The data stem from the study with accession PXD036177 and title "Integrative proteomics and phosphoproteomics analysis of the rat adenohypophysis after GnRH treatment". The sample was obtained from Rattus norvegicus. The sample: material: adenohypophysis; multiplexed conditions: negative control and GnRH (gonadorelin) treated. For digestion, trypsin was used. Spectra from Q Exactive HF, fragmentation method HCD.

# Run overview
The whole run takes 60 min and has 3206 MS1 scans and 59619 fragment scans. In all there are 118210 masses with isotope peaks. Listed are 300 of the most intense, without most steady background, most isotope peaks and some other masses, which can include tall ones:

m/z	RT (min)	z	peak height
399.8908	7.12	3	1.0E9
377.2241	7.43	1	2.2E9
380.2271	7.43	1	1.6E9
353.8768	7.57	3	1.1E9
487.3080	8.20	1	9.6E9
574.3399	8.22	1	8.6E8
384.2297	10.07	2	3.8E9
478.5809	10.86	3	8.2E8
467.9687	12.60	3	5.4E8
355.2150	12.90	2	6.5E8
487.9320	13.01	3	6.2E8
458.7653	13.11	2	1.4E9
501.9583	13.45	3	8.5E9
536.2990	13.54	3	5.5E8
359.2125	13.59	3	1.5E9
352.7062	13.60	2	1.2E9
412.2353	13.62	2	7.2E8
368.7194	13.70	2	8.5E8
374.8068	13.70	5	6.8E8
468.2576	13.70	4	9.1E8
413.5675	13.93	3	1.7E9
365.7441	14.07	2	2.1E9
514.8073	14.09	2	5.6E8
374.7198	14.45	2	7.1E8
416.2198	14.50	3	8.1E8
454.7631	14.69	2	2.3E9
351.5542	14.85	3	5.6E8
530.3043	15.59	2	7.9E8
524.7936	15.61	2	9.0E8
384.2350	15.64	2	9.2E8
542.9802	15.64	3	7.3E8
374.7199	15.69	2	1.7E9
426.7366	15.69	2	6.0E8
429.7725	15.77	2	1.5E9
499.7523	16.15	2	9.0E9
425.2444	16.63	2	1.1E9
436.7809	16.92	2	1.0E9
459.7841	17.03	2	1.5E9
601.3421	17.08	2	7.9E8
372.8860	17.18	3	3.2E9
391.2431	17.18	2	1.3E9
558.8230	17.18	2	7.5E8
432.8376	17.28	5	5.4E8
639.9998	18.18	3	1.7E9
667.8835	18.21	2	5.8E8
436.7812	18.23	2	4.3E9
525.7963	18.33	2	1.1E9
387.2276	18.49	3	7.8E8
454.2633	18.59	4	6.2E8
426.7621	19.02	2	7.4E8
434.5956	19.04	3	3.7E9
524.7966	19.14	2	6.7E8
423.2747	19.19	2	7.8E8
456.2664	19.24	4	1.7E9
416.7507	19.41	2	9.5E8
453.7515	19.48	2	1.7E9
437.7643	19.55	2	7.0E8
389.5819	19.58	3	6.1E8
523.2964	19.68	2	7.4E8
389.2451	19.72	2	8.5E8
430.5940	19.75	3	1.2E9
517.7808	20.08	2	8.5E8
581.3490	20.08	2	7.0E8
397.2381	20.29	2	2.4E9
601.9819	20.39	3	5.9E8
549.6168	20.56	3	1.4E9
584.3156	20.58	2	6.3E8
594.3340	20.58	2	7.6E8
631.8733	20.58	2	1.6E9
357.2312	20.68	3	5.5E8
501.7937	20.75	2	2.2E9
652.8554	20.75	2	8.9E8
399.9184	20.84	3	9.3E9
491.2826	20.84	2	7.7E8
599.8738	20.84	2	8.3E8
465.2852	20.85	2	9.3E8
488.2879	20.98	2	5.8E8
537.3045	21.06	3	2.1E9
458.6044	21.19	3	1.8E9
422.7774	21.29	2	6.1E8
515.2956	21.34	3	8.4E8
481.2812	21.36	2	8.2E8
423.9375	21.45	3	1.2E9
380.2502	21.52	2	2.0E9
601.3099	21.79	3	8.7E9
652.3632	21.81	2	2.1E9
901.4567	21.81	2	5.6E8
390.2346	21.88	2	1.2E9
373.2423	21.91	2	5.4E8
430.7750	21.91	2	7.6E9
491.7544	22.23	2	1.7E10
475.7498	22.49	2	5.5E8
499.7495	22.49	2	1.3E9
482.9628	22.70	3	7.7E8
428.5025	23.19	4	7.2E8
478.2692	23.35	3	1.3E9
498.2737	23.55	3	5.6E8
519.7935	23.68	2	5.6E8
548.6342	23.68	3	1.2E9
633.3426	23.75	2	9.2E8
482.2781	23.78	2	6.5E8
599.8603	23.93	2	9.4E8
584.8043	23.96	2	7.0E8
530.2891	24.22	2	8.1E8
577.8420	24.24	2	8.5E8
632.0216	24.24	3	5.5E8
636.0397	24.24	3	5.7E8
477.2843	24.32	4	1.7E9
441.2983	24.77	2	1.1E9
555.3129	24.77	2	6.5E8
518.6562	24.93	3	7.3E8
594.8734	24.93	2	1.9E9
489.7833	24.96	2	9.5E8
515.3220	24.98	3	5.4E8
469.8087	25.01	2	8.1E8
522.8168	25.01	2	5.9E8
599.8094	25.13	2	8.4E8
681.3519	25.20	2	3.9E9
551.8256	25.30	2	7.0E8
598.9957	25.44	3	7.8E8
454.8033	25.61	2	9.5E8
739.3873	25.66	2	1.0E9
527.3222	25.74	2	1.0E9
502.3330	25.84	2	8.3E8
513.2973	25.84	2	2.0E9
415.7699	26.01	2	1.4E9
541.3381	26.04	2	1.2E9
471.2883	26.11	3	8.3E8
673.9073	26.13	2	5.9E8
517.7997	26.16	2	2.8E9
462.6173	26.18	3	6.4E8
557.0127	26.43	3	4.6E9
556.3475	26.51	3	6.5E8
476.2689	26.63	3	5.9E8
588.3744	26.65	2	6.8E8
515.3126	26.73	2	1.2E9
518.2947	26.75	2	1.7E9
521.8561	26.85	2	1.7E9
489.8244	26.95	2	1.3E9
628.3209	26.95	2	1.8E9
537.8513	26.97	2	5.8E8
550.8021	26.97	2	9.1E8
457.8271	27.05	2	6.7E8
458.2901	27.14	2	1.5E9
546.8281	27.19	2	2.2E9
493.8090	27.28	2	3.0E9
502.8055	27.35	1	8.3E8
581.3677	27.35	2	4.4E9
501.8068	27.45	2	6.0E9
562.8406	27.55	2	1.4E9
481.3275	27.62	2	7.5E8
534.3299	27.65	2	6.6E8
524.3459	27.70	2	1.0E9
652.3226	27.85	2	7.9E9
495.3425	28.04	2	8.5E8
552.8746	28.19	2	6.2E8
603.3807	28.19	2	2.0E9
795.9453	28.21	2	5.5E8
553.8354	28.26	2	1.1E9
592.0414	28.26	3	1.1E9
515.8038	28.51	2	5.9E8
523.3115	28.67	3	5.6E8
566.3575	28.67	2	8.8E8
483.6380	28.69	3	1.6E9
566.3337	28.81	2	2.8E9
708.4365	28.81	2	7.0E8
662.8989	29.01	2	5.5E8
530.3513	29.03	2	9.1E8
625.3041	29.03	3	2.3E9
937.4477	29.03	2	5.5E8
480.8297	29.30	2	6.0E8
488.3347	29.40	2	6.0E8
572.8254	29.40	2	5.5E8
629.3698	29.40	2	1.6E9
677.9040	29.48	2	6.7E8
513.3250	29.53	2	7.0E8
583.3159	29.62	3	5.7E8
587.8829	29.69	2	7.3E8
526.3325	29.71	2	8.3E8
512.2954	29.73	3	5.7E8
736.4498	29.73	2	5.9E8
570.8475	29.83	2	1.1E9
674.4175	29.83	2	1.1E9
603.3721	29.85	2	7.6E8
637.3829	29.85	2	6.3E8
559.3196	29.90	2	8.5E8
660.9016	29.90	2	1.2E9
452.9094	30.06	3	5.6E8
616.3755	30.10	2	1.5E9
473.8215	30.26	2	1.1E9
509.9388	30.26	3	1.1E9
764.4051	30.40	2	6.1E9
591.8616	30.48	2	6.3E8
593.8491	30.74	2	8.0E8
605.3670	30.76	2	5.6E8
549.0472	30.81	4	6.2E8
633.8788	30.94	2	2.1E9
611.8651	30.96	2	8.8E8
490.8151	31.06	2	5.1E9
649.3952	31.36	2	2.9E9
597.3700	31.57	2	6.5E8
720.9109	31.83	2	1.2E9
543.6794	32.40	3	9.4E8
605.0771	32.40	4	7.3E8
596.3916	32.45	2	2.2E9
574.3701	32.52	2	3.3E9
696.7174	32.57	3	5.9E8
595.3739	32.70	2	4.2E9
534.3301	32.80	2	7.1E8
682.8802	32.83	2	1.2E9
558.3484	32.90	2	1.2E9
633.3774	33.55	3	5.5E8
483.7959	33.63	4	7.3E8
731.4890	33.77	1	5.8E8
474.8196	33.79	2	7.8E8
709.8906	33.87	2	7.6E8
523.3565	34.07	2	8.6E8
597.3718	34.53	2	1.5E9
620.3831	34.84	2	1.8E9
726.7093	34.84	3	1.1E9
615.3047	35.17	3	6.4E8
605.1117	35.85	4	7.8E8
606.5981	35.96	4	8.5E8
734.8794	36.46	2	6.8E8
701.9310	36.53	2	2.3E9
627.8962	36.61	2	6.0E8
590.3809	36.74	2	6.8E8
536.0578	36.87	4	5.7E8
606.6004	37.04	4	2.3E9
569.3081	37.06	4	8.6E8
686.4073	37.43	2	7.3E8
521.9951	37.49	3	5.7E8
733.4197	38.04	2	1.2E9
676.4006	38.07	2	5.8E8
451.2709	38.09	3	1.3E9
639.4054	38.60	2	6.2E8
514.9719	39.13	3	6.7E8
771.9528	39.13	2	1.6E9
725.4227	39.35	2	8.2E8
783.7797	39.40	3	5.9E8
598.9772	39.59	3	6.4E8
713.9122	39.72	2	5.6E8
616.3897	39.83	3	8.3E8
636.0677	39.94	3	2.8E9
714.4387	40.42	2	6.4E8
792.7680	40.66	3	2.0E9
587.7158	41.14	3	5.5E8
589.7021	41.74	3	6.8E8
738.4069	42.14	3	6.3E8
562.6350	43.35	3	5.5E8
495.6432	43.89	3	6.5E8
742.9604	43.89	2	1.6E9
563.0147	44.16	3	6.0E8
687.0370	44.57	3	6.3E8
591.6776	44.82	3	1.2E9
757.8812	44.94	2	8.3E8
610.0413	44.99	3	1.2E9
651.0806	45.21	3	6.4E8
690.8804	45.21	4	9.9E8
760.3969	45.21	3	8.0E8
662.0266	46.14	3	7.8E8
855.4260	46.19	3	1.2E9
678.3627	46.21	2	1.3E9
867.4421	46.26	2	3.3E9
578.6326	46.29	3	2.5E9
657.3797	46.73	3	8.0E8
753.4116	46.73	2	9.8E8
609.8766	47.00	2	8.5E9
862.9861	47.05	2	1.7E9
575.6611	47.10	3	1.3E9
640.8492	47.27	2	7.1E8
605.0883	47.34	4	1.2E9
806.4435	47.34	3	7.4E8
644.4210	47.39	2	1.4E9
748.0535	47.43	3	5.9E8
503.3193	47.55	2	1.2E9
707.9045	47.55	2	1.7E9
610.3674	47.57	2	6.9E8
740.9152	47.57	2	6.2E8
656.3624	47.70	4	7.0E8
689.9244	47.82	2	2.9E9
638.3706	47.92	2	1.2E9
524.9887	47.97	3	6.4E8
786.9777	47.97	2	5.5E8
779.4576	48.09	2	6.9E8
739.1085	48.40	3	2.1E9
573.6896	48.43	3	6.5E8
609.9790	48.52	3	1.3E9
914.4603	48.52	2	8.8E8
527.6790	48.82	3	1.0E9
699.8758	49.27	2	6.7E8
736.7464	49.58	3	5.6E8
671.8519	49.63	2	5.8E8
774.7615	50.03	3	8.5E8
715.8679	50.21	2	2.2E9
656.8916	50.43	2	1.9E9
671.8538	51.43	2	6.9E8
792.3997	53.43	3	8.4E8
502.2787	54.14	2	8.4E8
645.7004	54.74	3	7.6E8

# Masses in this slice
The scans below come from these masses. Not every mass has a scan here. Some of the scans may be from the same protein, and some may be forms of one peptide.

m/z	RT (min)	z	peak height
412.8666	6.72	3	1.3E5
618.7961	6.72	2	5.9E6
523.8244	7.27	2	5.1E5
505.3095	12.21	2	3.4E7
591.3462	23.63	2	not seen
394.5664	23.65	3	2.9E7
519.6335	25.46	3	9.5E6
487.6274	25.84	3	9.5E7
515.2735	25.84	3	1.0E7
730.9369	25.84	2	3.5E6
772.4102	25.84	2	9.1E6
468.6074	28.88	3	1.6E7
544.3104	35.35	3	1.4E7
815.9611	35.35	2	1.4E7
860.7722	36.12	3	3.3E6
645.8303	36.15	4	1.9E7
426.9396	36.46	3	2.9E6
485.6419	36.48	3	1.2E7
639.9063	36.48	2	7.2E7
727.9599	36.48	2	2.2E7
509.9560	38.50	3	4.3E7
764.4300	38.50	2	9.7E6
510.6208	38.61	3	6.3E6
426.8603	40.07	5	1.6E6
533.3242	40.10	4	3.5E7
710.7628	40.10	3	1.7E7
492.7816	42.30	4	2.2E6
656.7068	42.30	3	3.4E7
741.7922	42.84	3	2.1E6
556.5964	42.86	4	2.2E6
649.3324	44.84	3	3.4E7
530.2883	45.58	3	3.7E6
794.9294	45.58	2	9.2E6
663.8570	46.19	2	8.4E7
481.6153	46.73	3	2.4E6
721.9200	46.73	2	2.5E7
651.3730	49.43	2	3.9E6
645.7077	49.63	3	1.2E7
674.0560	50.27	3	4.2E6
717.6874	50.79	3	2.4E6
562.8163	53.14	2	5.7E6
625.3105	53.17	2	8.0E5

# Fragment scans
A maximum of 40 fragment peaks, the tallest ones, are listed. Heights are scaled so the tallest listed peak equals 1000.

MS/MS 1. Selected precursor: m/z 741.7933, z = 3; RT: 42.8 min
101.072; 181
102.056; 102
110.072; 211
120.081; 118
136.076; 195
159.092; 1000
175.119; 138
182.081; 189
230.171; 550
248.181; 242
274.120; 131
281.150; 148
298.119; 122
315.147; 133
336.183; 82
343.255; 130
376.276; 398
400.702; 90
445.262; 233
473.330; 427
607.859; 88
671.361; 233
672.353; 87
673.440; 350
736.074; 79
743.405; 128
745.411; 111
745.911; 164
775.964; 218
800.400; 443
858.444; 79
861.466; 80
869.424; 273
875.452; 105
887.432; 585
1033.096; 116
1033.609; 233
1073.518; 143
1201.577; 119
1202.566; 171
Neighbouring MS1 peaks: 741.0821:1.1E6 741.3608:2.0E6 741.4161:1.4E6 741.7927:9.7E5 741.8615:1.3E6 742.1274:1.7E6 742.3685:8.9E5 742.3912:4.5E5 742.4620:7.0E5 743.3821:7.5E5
Proposed peptides: {"(+229.16)-LATATETYIK(+229.16)PISK(+229.16)": 0.60, "another sequence or form": 0.40}
Explained peaks:
  376.28 y1
  673.44 y4
  343.26 b1
  775.96 b10^2
  102.06 E immonium
  136.08 Y immonium
  230.17 whole tag

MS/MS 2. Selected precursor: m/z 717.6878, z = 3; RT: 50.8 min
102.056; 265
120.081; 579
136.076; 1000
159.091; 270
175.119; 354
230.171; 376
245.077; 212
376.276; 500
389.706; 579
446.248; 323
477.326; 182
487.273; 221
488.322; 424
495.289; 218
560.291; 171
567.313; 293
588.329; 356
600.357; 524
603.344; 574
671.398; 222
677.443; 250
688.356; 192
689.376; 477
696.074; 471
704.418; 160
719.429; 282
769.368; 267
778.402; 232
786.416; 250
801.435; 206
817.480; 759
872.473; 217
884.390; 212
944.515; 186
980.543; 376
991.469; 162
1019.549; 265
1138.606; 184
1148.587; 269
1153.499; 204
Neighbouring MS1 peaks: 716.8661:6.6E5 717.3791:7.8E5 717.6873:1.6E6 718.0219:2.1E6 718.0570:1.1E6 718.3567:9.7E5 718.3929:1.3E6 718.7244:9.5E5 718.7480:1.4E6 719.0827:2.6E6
Proposed peptides: {"(+229.16)-TSS(+79.97)IADEGTYTLDSILR": 0.55, "(+229.16)-TS(+79.97)SIADEGTYTLDSILR": 0.40}
The peaks do not settle the modification site.
Explained peaks (top candidate):
  175.12 y1
  488.32 y4
  603.34 y5
  817.48 y7
  980.54 y8
  1138.61 y10
  769.37 b5
  884.39 b6
  487.27 b3-H3PO4
  600.36 b4-H3PO4
  671.40 b5-H3PO4
  786.42 b6-H3PO4
  1153.50 b9-H2O
  245.08 internal DE
  102.06 E immonium
  136.08 Y immonium
  230.17 whole tag

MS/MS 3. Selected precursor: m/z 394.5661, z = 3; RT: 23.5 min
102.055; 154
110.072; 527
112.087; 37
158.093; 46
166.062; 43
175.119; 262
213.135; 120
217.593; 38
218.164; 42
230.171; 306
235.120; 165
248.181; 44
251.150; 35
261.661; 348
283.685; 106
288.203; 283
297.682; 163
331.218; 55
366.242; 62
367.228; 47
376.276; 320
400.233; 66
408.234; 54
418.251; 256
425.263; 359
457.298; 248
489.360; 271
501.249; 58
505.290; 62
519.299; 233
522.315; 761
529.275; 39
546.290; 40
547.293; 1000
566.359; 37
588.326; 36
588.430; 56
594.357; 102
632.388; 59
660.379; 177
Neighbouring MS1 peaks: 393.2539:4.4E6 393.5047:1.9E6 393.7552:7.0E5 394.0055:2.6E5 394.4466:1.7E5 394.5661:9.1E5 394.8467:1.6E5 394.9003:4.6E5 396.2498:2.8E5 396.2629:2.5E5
Proposed peptides: {"(+229.16)-TSELPHLR": 0.99}
Explained peaks:
  175.12 y1
  288.20 y2
  425.26 y3
  213.14 y3^2
  522.32 y4
  261.66 y4^2
  331.22 b1
  418.25 b2
  547.29 b3
  660.38 b4
  158.09 y1-NH3
  408.23 y3-NH3
  505.29 y4-NH3
  519.30 a3
  235.12 internal PH
  251.15 internal HL
  102.06 E immonium
  110.07 H immonium
  112.09 R-NH3 immonium
  230.17 whole tag

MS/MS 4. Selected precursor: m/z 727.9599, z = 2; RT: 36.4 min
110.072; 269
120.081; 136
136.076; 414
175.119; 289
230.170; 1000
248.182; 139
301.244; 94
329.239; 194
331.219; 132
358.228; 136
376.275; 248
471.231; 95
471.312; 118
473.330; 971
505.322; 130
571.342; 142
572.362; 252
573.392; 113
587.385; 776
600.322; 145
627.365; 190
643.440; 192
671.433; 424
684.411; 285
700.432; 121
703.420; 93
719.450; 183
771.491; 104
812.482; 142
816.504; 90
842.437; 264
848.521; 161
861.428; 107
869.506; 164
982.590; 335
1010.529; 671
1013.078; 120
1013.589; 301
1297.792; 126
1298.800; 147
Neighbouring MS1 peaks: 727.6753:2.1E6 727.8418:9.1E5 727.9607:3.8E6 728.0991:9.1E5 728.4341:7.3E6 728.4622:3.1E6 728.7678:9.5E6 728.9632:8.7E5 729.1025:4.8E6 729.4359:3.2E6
Proposed peptides: {"(+229.16)-VNQLQGIPK(+229.16)": 0.99}
Explained peaks:
  376.28 y1
  473.33 y2
  643.44 y4
  771.49 y5
  329.24 b1
  571.34 b3
  812.48 b5
  869.51 b6
  982.59 b7
  301.24 a1
  719.45 prec-NH3^2
  230.17 whole tag

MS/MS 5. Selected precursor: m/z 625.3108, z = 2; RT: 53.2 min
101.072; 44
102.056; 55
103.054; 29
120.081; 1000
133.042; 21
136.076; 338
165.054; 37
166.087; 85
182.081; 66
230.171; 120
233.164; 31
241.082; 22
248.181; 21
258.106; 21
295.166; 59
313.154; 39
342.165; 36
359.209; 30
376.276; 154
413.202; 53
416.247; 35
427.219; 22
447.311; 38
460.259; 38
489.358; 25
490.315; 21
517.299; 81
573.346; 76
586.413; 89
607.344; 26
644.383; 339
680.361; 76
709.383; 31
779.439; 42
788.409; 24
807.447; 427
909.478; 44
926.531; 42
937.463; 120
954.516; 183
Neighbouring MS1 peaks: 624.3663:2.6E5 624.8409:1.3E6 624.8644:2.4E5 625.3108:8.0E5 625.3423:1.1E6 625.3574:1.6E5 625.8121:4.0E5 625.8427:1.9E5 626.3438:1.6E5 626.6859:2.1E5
Proposed peptides: {"(+229.16)-WTYQEFF": 0.55, "another sequence or form": 0.45}
Explained peaks:
  166.09 y1
  313.15 y2
  416.25 b1
  517.30 b2
  680.36 b3
  937.46 b5
  258.11 internal QE
  101.07 Q immonium
  102.06 E immonium
  120.08 F immonium
  136.08 Y immonium
  230.17 whole tag

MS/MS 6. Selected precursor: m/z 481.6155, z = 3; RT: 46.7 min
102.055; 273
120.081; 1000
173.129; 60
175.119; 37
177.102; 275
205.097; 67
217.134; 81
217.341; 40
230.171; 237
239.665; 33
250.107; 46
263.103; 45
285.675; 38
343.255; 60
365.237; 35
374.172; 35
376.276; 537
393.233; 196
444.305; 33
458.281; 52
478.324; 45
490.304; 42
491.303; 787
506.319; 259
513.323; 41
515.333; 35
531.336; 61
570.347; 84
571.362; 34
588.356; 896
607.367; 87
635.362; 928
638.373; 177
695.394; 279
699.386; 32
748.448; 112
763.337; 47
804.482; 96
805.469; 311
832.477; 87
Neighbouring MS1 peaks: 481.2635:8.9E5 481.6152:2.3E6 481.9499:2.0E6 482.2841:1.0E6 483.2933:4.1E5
Proposed peptides: {"(+229.16)-YIEIGFDK(+229.16)": 0.99}
Explained peaks:
  376.28 y1
  491.30 y2
  638.37 y3
  695.39 y4
  393.23 b1
  506.32 b2
  635.36 b3
  748.45 b4
  805.47 b5
  365.24 a1
  478.32 a2
  607.37 a3
  177.10 internal GF-CO
  205.10 internal GF
  263.10 internal FD
  102.06 E immonium
  120.08 F immonium
  230.17 whole tag

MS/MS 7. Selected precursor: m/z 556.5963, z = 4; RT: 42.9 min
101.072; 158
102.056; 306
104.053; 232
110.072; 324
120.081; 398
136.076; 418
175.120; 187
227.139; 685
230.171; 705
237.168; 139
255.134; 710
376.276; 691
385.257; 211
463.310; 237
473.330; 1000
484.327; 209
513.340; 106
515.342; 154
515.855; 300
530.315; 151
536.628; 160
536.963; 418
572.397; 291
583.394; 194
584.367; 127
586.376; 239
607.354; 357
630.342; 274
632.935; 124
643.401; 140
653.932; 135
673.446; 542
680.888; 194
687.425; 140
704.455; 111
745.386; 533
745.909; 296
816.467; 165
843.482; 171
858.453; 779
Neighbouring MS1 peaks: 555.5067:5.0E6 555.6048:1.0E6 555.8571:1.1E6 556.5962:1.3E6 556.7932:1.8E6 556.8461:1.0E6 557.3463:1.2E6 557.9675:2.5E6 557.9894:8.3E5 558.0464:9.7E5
Proposed peptides: {"(+229.16)-LATATETYIK(+229.16)PISK(+229.16)": 0.99}
Explained peaks:
  376.28 y1
  463.31 y2
  673.45 y4
  515.86 y5^2
  572.40 y6^2
  653.93 y7^2
  704.46 y8^2
  515.34 b3
  586.38 b4
  687.43 b5
  816.47 b6
  102.06 E immonium
  136.08 Y immonium
  230.17 whole tag

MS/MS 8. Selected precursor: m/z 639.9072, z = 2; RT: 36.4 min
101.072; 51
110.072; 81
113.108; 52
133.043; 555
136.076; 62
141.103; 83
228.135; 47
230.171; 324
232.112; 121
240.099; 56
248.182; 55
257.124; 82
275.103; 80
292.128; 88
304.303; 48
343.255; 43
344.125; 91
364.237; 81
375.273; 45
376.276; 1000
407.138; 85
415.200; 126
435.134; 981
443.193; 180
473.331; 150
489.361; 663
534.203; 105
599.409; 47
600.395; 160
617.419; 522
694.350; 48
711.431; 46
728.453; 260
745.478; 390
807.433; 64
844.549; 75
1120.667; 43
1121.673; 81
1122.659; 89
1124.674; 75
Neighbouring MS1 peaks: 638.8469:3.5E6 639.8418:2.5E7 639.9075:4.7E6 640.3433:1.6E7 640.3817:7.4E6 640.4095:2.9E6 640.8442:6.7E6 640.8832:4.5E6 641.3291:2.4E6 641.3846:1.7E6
Proposed peptides: {"(+229.16)-SSISSVLK(+229.16)": 0.85, "another sequence or form": 0.15}
Explained peaks:
  376.28 y1
  489.36 y2
  745.48 y5-NH3
  230.17 whole tag

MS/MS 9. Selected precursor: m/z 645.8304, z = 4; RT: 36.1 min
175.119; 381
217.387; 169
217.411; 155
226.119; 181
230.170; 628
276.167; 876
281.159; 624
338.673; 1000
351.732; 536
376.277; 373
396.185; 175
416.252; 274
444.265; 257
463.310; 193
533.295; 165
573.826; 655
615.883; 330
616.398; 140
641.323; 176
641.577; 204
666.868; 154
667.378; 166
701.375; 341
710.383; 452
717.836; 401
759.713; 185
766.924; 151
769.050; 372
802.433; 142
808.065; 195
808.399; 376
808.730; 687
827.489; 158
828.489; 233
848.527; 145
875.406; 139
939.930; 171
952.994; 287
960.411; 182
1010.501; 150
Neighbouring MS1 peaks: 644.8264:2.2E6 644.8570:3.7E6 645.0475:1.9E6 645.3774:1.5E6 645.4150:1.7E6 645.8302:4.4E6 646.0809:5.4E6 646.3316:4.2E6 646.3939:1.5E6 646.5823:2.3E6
Proposed peptides: {"(+229.16)-K(+229.16)DELSDWSLAGEDDRETR": 0.99}
Explained peaks:
  175.12 y1
  276.17 y2
  281.16 y4^2
  338.67 y5^2
  226.12 y5^3
  396.19 y6^2
  717.84 y12^2
  875.41 y15^2
  939.93 y16^2
  351.73 b2^2
  416.25 b3^2
  573.83 b6^2
  666.87 b7^2
  710.38 b8^2
  766.92 b9^2
  802.43 b10^2
  952.99 b13^2
  1010.50 b14^2
  769.05 b16^3
  960.41 y8-NH3
  701.38 b8-H2O^2
  641.32 prec-H2O^4
  641.58 prec-NH3^4
  230.17 whole tag

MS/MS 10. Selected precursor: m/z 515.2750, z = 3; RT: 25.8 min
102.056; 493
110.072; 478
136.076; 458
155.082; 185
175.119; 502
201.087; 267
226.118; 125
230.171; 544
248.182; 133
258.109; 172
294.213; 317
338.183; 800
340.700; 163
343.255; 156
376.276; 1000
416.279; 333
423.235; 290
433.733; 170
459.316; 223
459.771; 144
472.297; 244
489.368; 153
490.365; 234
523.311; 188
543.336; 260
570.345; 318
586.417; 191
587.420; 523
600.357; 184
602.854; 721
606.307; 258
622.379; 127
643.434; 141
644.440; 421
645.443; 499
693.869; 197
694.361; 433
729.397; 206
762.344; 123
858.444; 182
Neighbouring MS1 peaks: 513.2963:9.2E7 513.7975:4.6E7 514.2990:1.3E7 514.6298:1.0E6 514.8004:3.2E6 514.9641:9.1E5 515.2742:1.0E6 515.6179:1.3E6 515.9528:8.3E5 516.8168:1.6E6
Proposed peptides: {"(+229.16)-LEQEEYM(+15.99)K(+229.16)": 0.99}
Explained peaks:
  376.28 y1
  523.31 y2
  343.26 b1
  472.30 b2
  600.36 b3
  729.40 b4
  858.44 b5
  459.32 y2-CH4SO
  622.38 y3-CH4SO
  102.06 E immonium
  136.08 Y immonium
  230.17 whole tag

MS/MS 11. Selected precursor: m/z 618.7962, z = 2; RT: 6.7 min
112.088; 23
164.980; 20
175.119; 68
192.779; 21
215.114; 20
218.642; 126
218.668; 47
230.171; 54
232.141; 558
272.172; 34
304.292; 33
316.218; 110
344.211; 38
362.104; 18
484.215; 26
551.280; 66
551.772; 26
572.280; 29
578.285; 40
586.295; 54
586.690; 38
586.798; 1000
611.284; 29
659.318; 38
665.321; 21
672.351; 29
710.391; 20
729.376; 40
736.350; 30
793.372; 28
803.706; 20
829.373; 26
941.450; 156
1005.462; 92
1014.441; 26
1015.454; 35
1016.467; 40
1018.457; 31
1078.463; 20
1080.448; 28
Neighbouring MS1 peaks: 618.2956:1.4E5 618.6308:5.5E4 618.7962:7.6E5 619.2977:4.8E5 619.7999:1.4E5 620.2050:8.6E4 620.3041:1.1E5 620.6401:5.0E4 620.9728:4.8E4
Proposed peptides: {"(+229.16)-NM(+15.99)SSAGPDGR": 0.99}
Explained peaks:
  175.12 y1
  232.14 y2
  572.28 y6
  659.32 y7
  344.21 b1
  578.29 b3
  665.32 b4
  736.35 b5
  793.37 b6
  1005.46 b8
  215.11 y2-NH3
  484.22 y5-NH3
  672.35 b5-CH4SO
  729.38 b6-CH4SO
  941.45 b8-CH4SO
  316.22 a1
  586.80 prec-CH4SO^2
  112.09 R-NH3 immonium
  230.17 whole tag

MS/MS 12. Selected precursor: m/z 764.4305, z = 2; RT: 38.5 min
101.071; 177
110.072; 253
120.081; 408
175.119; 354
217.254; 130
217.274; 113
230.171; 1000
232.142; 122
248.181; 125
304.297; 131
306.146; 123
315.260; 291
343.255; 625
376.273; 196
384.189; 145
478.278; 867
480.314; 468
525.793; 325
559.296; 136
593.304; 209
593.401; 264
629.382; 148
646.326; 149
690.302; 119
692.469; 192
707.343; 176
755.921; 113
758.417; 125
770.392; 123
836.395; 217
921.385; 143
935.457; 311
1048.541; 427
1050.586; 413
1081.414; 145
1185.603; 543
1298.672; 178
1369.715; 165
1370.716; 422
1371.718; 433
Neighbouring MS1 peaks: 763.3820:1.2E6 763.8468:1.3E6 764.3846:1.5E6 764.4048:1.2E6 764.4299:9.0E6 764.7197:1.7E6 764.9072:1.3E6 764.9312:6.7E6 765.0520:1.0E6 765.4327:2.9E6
Proposed peptides: {"(+229.16)-LHLVENDFVGR": 0.99}
Explained peaks:
  175.12 y1
  232.14 y2
  478.28 y4
  593.30 y5
  707.34 y6
  836.40 y7
  935.46 y8
  1048.54 y9
  1185.60 y10
  343.26 b1
  480.31 b2
  593.40 b3
  692.47 b4
  1050.59 b7
  525.79 b7^2
  315.26 a1
  755.92 prec-NH3^2
  110.07 H immonium
  120.08 F immonium
  230.17 whole tag

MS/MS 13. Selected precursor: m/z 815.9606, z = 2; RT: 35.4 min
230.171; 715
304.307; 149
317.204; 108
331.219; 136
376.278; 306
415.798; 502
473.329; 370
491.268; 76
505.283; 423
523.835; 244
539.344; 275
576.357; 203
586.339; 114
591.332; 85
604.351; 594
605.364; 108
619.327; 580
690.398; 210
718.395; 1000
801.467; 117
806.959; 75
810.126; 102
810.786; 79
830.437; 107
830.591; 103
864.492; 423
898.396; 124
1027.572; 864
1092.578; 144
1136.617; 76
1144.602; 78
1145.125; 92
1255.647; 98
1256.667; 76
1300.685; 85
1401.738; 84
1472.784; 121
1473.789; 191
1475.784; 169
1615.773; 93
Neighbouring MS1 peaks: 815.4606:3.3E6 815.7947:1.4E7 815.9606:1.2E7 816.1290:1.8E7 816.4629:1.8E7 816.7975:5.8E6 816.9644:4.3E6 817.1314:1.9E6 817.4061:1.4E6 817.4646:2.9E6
Proposed peptides: {"(+229.16)-TSSVPEYVYK(+229.16)": 0.99}
Explained peaks:
  376.28 y1
  539.34 y2
  801.47 y4
  1027.57 y6
  1300.69 y9
  331.22 b1
  505.28 b3
  604.35 b4
  830.44 b6
  1092.58 b8
  1255.65 b9
  586.34 b4-H2O
  576.36 a4
  806.96 prec-H2O^2
  230.17 whole tag
Apparently also in the isolation window: (+229.16)-SSSQVPPMLQDTDK(+229.16)PK(+229.16), charge 3, m/z 815.80; its peaks: y2 473.33, b3 491.27, b4 619.33, b5 718.40, y3 830.59

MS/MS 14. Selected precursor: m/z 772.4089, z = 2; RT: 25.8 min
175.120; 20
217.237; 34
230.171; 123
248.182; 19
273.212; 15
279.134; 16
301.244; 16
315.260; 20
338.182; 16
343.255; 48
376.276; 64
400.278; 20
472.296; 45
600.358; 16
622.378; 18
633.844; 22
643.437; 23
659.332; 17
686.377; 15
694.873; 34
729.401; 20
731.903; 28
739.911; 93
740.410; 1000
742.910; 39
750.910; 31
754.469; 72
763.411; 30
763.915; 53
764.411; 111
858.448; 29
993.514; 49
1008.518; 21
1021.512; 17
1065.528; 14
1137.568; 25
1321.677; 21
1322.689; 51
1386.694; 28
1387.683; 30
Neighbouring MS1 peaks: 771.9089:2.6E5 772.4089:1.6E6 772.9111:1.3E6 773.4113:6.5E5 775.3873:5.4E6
Same neutral mass as scan 10, at another charge and at about the same time. Shared peaks include scan 10's b1, b2, b3, b4, b5 and y1.
Proposed peptides: {"(+229.16)-LEQEEYM(+15.99)K(+229.16)": 0.90}
Explained peaks:
  376.28 y1
  686.38 y3
  343.26 b1
  472.30 b2
  600.36 b3
  729.40 b4
  858.45 b5
  1021.51 b6
  622.38 y3-CH4SO
  1008.52 y6-CH4SO
  1137.57 y7-CH4SO
  315.26 a1
  993.51 a6
  740.41 prec-CH4SO^2
  763.41 prec-H2O^2
  230.17 whole tag
  763.92 prec-H2O^2 isotope

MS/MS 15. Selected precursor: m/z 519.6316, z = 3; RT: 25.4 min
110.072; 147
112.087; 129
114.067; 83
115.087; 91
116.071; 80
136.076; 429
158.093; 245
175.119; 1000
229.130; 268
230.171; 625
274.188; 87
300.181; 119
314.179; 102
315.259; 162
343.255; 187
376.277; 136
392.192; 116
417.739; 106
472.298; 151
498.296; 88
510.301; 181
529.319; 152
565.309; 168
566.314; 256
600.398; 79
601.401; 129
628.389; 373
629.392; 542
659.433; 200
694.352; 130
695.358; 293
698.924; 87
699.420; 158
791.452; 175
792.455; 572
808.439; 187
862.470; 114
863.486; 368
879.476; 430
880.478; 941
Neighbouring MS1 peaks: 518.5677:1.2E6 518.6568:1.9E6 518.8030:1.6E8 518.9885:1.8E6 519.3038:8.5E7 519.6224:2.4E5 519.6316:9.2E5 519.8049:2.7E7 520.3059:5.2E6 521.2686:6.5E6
Proposed peptides: {"(+229.16)-M(+15.99)LHVGDPSVK(+229.16)": 0.40, "another sequence or form": 0.60}
Explained peaks:
  376.28 y1
  659.43 y4
  314.18 b3^2
  110.07 H immonium
  230.17 whole tag

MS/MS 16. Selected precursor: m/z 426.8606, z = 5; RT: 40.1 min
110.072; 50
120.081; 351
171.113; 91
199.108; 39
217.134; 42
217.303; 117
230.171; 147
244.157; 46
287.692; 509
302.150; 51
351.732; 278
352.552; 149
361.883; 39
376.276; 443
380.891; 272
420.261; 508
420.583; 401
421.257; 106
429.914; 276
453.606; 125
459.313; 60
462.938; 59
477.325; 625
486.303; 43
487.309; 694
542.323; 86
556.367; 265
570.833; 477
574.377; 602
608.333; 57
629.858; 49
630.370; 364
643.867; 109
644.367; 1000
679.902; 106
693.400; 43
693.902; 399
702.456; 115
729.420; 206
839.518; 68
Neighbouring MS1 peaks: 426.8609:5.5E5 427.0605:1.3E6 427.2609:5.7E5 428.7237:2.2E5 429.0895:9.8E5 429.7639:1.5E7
Proposed peptides: {"(+229.16)-K(+229.16)DHPFGFVAVPTK(+229.16)": 0.99}
Explained peaks:
  376.28 y1
  477.33 y2
  574.38 y3
  287.69 y3^2
  702.46 b2
  351.73 b2^2
  839.52 b3
  420.26 b3^2
  542.32 b5^2
  361.88 b5^3
  570.83 b6^2
  380.89 b6^3
  644.37 b7^2
  429.91 b7^3
  693.90 b8^2
  462.94 b8^3
  729.42 b9^2
  459.31 y2-H2O
  556.37 y3-H2O
  171.11 internal VA
  199.11 internal PT
  302.15 internal PFG
  110.07 H immonium
  120.08 F immonium
  230.17 whole tag

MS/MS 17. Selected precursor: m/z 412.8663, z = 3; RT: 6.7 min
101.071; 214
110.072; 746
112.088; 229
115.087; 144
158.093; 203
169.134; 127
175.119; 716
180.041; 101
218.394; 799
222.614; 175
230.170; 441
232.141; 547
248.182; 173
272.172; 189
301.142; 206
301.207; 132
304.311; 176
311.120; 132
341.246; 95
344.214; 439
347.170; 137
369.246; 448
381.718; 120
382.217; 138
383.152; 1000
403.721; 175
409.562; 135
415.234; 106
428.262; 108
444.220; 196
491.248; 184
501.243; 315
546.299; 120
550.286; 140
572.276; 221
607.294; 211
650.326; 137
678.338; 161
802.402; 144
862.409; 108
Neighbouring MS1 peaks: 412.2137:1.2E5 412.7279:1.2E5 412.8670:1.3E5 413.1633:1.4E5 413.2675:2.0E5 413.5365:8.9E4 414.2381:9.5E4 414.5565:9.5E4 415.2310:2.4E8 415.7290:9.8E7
The same neutral mass as scan 11, in a different charge state and at about the same time. Shared peaks include that scan's b1, y1, y2 and y6.
Proposed peptides: {"(+229.16)-NM(+15.99)SSAGPDGR": 0.99}
Explained peaks:
  175.12 y1
  232.14 y2
  347.17 y3
  444.22 y4
  222.61 y4^2
  501.24 y5
  572.28 y6
  344.21 b1
  491.25 b2
  158.09 y1-NH3
  550.29 a3
  112.09 R-NH3 immonium
  230.17 whole tag

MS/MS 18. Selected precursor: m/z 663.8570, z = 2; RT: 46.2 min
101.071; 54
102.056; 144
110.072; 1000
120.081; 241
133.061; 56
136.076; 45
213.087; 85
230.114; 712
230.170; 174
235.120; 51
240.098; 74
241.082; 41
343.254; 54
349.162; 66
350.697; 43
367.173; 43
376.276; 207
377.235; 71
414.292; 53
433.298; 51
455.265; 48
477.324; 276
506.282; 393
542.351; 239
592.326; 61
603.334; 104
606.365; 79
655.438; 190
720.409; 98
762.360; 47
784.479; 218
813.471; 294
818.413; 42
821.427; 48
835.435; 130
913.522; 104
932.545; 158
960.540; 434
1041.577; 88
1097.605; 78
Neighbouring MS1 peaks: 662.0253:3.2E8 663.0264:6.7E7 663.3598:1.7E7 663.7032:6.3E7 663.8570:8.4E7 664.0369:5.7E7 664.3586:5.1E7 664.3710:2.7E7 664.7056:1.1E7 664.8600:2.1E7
Proposed peptides: {"(+229.16)-FEPPLFHPN": 0.99}
Explained peaks:
  133.06 y1
  230.11 y2
  367.17 y3
  821.43 y7
  377.24 b1
  506.28 b2
  603.33 b3
  813.47 b5
  960.54 b6
  1097.61 b7
  213.09 y2-NH3
  349.16 y3-H2O
  932.55 a6
  235.12 internal HP
  455.27 internal PPLF
  592.33 internal PPLFH
  102.06 E immonium
  110.07 H immonium
  120.08 F immonium
  230.17 whole tag

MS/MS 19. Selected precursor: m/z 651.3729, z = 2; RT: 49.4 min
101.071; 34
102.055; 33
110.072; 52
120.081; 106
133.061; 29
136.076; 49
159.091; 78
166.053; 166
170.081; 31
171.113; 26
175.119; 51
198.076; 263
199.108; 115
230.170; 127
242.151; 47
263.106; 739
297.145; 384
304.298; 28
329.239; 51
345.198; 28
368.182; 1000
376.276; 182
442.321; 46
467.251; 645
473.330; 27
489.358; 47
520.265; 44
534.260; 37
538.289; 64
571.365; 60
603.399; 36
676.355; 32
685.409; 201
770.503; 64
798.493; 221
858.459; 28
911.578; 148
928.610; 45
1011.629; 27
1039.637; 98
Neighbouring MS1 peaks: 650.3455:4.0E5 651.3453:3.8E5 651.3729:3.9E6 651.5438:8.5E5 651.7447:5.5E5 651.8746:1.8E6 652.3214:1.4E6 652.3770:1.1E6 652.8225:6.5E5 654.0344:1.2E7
Proposed peptides: {"(+229.16)-VLENILQPM(+15.99)": 0.95}
Explained peaks:
  166.05 y1
  263.11 y2
  329.24 b1
  442.32 b2
  571.37 b3
  685.41 b4
  798.49 b5
  911.58 b6
  1039.64 b7
  199.11 y2-CH4SO
  770.50 a5
  101.07 Q immonium
  102.06 E immonium
  230.17 whole tag

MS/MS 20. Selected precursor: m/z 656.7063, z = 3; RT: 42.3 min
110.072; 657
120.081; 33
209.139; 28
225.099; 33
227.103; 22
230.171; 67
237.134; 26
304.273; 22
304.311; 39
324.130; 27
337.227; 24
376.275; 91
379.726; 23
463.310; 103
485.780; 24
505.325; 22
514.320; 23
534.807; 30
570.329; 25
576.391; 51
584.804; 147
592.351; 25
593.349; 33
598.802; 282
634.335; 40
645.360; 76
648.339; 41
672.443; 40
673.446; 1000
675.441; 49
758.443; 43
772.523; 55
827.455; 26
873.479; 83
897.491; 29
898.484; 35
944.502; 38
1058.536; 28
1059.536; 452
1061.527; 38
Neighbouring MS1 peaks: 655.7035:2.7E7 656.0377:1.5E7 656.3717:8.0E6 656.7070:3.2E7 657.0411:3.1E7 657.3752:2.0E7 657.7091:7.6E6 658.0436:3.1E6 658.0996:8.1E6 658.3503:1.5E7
Proposed peptides: {"(+229.16)-AVNMLDADHVPLSK(+229.16)": 0.99}
Explained peaks:
  376.28 y1
  463.31 y2
  576.39 y3
  673.45 y4
  337.23 y4^2
  772.52 y5
  514.32 b3
  645.36 b4
  758.44 b5
  873.48 b6
  944.50 b7
  1059.54 b8
  598.80 b9^2
  648.34 b10^2
  209.14 internal HV-CO
  237.13 internal HV
  324.13 internal ADH
  110.07 H immonium
  230.17 whole tag

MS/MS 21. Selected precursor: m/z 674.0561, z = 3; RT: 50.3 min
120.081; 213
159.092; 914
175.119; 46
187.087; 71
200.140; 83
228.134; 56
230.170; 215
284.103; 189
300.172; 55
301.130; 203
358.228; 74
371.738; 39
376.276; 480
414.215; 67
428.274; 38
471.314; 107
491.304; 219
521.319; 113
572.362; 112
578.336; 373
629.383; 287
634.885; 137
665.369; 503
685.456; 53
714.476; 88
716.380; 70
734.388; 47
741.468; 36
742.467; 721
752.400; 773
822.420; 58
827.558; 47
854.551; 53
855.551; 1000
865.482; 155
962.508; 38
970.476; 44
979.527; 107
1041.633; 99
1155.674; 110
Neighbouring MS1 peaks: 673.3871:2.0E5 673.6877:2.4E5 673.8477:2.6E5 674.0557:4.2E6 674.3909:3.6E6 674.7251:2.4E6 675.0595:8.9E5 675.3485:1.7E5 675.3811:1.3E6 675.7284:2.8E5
Proposed peptides: {"(+229.16)-QITGLLWNLSSSDK(+229.16)": 0.99}
Explained peaks:
  376.28 y1
  491.30 y2
  578.34 y3
  665.37 y4
  752.40 y5
  865.48 y6
  979.53 y7
  358.23 b1
  471.31 b2
  572.36 b3
  629.38 b4
  742.47 b5
  855.55 b6
  1041.63 b7
  1155.67 b8
  734.39 y5-H2O
  962.51 y7-NH3
  714.48 a5
  827.56 a6
  200.14 internal NL-CO
  228.13 internal NL
  300.17 internal LW
  301.13 internal WN
  414.22 internal LWN
  159.09 W immonium
  230.17 whole tag

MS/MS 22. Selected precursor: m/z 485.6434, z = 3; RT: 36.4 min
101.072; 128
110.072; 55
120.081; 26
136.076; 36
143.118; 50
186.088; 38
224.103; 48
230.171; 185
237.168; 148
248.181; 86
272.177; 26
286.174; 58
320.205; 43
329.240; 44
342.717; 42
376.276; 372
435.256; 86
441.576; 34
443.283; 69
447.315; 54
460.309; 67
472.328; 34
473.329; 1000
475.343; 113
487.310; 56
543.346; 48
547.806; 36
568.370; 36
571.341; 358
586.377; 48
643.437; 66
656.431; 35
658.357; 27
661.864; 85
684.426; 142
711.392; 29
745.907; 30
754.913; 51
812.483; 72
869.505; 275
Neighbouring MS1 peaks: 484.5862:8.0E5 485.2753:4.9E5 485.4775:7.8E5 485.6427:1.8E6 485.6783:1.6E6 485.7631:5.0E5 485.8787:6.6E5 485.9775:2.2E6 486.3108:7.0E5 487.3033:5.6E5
The same neutral mass as scan 4, at another charge and at about the same time. The peaks in common include that scan's b1, b3, b5, b6, y1, y2 and y4.
Proposed peptides: {"(+229.16)-VNQLQGIPK(+229.16)": 0.99}
Explained peaks:
  376.28 y1
  473.33 y2
  237.17 y2^2
  643.44 y4
  329.24 b1
  443.28 b2
  571.34 b3
  684.43 b4
  812.48 b5
  869.51 b6
  543.35 a3
  656.43 a4
  186.09 internal QG
  101.07 Q immonium
  230.17 whole tag

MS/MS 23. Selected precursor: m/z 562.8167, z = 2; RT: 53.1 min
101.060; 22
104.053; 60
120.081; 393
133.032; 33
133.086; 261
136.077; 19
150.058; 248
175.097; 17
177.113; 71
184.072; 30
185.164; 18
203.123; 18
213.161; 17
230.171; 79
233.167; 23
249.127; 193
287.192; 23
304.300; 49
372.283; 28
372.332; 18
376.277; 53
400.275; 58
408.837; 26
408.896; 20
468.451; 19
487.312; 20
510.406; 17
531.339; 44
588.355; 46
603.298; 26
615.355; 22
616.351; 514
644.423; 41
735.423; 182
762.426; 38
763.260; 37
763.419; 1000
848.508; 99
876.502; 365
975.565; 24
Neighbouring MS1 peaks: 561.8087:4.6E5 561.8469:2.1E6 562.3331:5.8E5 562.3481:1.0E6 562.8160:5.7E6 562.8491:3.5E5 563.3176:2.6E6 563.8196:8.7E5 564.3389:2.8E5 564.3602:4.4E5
Proposed peptides: {"(+229.16)-GISEFIVM": 0.99}
Explained peaks:
  150.06 y1
  249.13 y2
  287.19 b1
  400.28 b2
  487.31 b3
  616.35 b4
  763.42 b5
  876.50 b6
  975.57 b7
  372.28 a2
  588.36 a4
  735.42 a5
  848.51 a6
  185.16 internal IV-CO
  213.16 internal IV
  104.05 M immonium
  120.08 F immonium
  230.17 whole tag

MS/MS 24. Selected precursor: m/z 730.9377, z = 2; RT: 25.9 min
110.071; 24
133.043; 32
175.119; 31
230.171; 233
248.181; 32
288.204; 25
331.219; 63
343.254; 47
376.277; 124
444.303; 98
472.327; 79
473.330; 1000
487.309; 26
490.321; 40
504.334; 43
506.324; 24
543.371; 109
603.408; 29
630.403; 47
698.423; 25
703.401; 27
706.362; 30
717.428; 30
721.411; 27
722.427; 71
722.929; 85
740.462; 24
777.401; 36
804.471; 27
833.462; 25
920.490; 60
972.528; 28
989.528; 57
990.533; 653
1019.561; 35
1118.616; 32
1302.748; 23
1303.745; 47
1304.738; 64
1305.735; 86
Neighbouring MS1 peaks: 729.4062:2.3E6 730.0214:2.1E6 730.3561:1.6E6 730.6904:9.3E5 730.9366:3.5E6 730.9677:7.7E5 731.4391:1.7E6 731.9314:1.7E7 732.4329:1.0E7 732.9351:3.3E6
Proposed peptides: {"(+229.16)-LYNTHLNK(+229.16)": 0.90}
Explained peaks:
  376.28 y1
  490.32 y2
  603.41 y3
  740.46 y4
  1118.62 y7
  343.25 b1
  506.32 b2
  721.41 b4
  703.40 b4-H2O
  722.43 prec-NH3^2
  110.07 H immonium
  230.17 whole tag
  722.93 prec-NH3^2 isotope

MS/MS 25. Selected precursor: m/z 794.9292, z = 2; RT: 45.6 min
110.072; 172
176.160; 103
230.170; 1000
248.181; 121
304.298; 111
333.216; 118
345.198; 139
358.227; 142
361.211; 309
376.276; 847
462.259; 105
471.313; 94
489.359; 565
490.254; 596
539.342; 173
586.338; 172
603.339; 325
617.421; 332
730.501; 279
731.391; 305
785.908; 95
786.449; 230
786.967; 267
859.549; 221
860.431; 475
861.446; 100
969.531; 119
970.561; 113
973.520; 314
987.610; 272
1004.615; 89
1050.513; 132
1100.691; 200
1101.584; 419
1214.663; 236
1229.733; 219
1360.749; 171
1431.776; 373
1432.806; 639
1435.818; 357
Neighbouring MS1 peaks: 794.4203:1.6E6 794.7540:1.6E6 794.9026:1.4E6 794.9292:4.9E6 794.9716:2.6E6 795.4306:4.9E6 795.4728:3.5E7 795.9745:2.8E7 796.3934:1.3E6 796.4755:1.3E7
Proposed peptides: {"(+229.16)-DFQGMLEYK(+229.16)": 0.90}
Explained peaks:
  376.28 y1
  539.34 y2
  969.53 y6
  345.20 b1
  1050.51 b7
  230.17 whole tag

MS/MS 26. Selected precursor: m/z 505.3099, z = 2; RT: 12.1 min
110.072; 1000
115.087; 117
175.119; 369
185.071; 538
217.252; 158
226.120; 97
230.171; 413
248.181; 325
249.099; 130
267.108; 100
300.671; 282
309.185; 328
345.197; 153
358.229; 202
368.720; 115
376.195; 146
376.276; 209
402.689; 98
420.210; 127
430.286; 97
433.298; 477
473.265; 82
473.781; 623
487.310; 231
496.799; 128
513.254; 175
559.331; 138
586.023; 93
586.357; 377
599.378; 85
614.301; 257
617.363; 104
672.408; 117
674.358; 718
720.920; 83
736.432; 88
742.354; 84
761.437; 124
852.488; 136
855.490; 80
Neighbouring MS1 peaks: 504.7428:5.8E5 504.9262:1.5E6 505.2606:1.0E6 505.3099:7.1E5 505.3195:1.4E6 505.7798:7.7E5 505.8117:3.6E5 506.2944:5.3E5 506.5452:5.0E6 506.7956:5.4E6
Proposed peptides: {"(+229.16)-LQGAHVR": 0.85, "another sequence or form": 0.15}
Explained peaks:
  175.12 y1
  599.38 b4
  736.43 b5
  368.72 b5^2
  496.80 prec-NH3^2
  110.07 H immonium
  230.17 whole tag

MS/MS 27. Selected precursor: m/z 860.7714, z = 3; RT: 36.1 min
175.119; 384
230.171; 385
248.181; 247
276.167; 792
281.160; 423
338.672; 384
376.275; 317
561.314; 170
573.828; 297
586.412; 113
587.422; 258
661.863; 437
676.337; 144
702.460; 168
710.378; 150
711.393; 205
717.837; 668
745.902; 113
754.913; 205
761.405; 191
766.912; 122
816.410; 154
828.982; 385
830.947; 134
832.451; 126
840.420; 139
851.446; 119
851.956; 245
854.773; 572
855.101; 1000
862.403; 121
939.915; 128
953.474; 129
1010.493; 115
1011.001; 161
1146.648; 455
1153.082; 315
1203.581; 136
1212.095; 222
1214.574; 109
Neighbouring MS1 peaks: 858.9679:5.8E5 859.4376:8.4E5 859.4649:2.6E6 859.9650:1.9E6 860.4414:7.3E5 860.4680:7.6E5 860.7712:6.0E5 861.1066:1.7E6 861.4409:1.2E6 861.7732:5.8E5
Same neutral mass as scan 9, in a different charge state and at about the same time. Shared peaks include scan 9's b9^2, b14^2, y1, y2, y4^2, y5^2, y12^2 and y16^2.
Proposed peptides: {"(+229.16)-K(+229.16)DELSDWSLAGEDDRETR": 0.99}
Explained peaks:
  175.12 y1
  276.17 y2
  561.31 y4
  281.16 y4^2
  676.34 y5
  338.67 y5^2
  717.84 y12^2
  939.92 y16^2
  587.42 b1
  702.46 b2
  1146.65 b6
  573.83 b6^2
  710.38 b8^2
  766.91 b9^2
  830.95 b11^2
  1010.49 b14^2
  1153.08 b16^2
  1203.58 b17^2
  854.77 prec-H2O^3
  855.10 prec-NH3^3
  230.17 whole tag
  1011.00 b14^2 isotope

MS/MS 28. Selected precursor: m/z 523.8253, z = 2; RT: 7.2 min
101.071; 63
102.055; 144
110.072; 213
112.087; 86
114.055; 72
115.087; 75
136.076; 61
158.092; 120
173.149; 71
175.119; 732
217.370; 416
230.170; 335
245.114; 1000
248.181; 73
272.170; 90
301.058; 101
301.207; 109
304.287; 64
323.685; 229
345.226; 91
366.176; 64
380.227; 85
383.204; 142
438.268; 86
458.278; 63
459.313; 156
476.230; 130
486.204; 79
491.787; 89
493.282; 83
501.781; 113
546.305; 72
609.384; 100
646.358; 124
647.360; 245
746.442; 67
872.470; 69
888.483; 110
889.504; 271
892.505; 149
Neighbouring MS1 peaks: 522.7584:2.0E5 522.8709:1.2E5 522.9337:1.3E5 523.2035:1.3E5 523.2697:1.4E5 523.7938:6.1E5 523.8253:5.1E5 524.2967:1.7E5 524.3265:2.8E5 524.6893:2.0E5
Proposed peptides: {"(+229.16)-AHHAIIR": 0.98}
Explained peaks:
  175.12 y1
  609.38 y5
  746.44 y6
  301.21 b1
  438.27 b2
  646.36 b4
  323.69 b4^2
  380.23 b5^2
  158.09 y1-NH3
  110.07 H immonium
  112.09 R-NH3 immonium
  230.17 whole tag

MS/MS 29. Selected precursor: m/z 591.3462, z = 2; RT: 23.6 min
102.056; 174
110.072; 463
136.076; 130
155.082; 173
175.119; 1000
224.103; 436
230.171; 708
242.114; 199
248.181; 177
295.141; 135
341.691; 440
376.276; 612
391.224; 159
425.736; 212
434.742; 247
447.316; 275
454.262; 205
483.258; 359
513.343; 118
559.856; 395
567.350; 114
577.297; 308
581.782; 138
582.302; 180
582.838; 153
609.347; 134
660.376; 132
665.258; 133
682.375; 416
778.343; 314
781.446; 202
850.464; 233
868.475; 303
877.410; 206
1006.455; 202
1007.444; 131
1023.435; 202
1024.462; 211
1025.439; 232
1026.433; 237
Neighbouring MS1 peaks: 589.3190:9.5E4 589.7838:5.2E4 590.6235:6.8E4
Proposed peptides: {"(+229.16)-TSELPHLR": 0.90}
Explained peaks:
  175.12 y1
  660.38 b4
  582.84 prec-NH3^2
  102.06 E immonium
  110.07 H immonium
  230.17 whole tag

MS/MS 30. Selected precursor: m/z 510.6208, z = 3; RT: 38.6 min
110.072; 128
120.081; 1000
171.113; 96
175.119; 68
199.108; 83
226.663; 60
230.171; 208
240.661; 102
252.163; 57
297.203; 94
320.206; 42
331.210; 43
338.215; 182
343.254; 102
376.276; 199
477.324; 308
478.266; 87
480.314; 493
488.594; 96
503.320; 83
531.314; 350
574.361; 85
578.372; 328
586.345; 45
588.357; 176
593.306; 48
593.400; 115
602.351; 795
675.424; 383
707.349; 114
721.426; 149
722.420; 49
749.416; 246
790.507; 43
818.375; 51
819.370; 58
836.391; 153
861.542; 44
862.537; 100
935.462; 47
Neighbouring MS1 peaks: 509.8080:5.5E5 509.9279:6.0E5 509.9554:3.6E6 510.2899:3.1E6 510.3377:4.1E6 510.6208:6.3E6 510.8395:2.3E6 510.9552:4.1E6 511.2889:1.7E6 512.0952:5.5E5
Proposed peptides: {"(+229.16)-LHLVENDFVGR selected as M+2": 0.90}
Explained peaks:
  175.12 y1
  331.21 y3
  593.31 y5
  707.35 y6
  836.39 y7
  935.46 y8
  343.25 b1
  480.31 b2
  240.66 b2^2
  593.40 b3
  297.20 b3^2
  818.38 y7-H2O
  819.37 y7-NH3
  110.07 H immonium
  120.08 F immonium
  230.17 whole tag

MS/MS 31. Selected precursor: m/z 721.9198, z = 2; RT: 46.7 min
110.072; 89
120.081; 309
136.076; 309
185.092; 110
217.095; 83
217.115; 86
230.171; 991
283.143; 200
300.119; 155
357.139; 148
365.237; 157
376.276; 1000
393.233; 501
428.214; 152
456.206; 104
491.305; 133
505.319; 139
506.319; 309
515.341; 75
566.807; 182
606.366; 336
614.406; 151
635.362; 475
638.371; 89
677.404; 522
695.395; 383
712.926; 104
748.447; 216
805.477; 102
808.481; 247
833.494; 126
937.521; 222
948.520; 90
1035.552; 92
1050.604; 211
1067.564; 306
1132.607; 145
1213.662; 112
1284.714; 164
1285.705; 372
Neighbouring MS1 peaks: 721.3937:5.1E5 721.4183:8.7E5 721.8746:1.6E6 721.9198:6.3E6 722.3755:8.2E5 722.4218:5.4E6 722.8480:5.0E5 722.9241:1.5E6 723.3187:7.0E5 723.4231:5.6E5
The same neutral mass as scan 6, at another charge and at about the same time. Recurring here: that scan's b2, b3, b4, b5, y1, y2, y3 and y4.
Proposed peptides: {"(+229.16)-YIEIGFDK(+229.16)": 0.99}
Explained peaks:
  376.28 y1
  491.31 y2
  638.37 y3
  695.40 y4
  808.48 y5
  937.52 y6
  1050.60 y7
  393.23 b1
  506.32 b2
  635.36 b3
  748.45 b4
  805.48 b5
  1067.56 b7
  365.24 a1
  120.08 F immonium
  136.08 Y immonium
  230.17 whole tag

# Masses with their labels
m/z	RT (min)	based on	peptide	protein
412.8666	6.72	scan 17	(+229.16)-NM(+15.99)SSAGPDGR	Pkp2
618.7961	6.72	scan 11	(+229.16)-NM(+15.99)SSAGPDGR	Pkp2
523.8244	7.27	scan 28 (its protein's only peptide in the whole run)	(+229.16)-AHHAIIR	Faap100 (rests on one peptide)
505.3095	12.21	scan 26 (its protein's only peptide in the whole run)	(+229.16)-LQGAHVR	Hars1 (rests on one peptide)
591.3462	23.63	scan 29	(+229.16)-TSELPHLR	Myo5a
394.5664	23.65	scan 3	(+229.16)-TSELPHLR	Myo5a
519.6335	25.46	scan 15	(+229.16)-M(+15.99)LHVGDPSVK(+229.16) (only a guess)	Pkp2, if the peptide is right
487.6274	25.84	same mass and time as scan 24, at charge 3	(+229.16)-LYNTHLNK(+229.16)	Myo5a
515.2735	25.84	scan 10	(+229.16)-LEQEEYM(+15.99)K(+229.16)	Myo5a (or a close relative)
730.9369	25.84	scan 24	(+229.16)-LYNTHLNK(+229.16)	Myo5a
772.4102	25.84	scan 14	(+229.16)-LEQEEYM(+15.99)K(+229.16)	Myo5a (or a close relative)
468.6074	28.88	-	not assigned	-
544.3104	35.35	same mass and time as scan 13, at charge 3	(+229.16)-TSSVPEYVYK(+229.16)	Pkp2
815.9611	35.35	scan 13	(+229.16)-TSSVPEYVYK(+229.16)	Pkp2
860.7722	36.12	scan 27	(+229.16)-K(+229.16)DELSDWSLAGEDDRETR	Fxr1
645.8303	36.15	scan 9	(+229.16)-K(+229.16)DELSDWSLAGEDDRETR	Fxr1
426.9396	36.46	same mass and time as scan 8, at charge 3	(+229.16)-SSISSVLK(+229.16)	Fxr1
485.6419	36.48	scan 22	(+229.16)-VNQLQGIPK(+229.16)	Pkp2
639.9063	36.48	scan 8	(+229.16)-SSISSVLK(+229.16)	Fxr1
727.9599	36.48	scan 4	(+229.16)-VNQLQGIPK(+229.16)	Pkp2
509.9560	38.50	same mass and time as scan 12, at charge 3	(+229.16)-LHLVENDFVGR	Pkp2
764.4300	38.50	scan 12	(+229.16)-LHLVENDFVGR	Pkp2
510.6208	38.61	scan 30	(+229.16)-LHLVENDFVGR selected as M+2	Pkp2
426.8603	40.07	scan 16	(+229.16)-K(+229.16)DHPFGFVAVPTK(+229.16)	Ube2i
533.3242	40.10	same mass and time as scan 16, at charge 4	(+229.16)-K(+229.16)DHPFGFVAVPTK(+229.16)	Ube2i
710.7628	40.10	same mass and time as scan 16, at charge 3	(+229.16)-K(+229.16)DHPFGFVAVPTK(+229.16)	Ube2i
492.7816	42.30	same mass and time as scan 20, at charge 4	(+229.16)-AVNMLDADHVPLSK(+229.16)	Pkp2
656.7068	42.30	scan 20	(+229.16)-AVNMLDADHVPLSK(+229.16)	Pkp2
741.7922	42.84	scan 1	(+229.16)-LATATETYIK(+229.16)PISK(+229.16) (uncertain)	Myo5a, if the peptide is right
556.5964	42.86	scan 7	(+229.16)-LATATETYIK(+229.16)PISK(+229.16)	Myo5a
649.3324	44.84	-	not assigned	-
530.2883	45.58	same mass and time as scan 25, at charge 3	(+229.16)-DFQGMLEYK(+229.16)	Myo5a
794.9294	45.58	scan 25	(+229.16)-DFQGMLEYK(+229.16)	Myo5a
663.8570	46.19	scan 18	(+229.16)-FEPPLFHPN	Ube2i
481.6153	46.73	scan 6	(+229.16)-YIEIGFDK(+229.16)	Myo5a (or a close relative)
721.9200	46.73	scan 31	(+229.16)-YIEIGFDK(+229.16)	Myo5a (or a close relative)
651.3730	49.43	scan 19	(+229.16)-VLENILQPM(+15.99)	Myo5a
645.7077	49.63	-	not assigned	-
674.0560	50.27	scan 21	(+229.16)-QITGLLWNLSSSDK(+229.16)	a variant or close relative of Pkp2
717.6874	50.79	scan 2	(+229.16)-TSS(+79.97)IADEGTYTLDSILR (site uncertain)	Myo5a
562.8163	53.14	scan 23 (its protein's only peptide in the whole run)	(+229.16)-GISEFIVM	Snu13 (rests on one peptide)
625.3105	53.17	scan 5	(+229.16)-WTYQEFF (uncertain)	Myo5a, if the peptide is right

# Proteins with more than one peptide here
- Scans 2, 3, 6, 7, 10, 14, 19, 24, 25, 29 and 31: 8 peptides of Unconventional myosin-Va (Myo5a, Q9QYF3). These scans cover residues 56-63, 223-230, 380-393, 472-479, 527-534, 1445-1453, 1589-1597 and 1623-1639 of its 1828 residues. 2 of the peptides could also come from a close relative. Scans 1 and 5 may belong here too.
- Scans 4, 11, 12, 13, 17, 20, 21, 22 and 30: 6 peptides of Plakophilin-2 (Pkp2, F1M7L9) or of its close relatives. Scan 15 may belong here too.
- Scans 8, 9 and 27: 2 peptides of RNA-binding protein FXR1 (Fxr1, Q5XI81). These scans cover residues 445-462 and 492-499 of its 568 residues.
- Scans 16 and 18: 2 peptides of SUMO-conjugating enzyme UBC9 (Ube2i, P63281). These scans cover residues 18-30 and 77-85 of its 158 residues.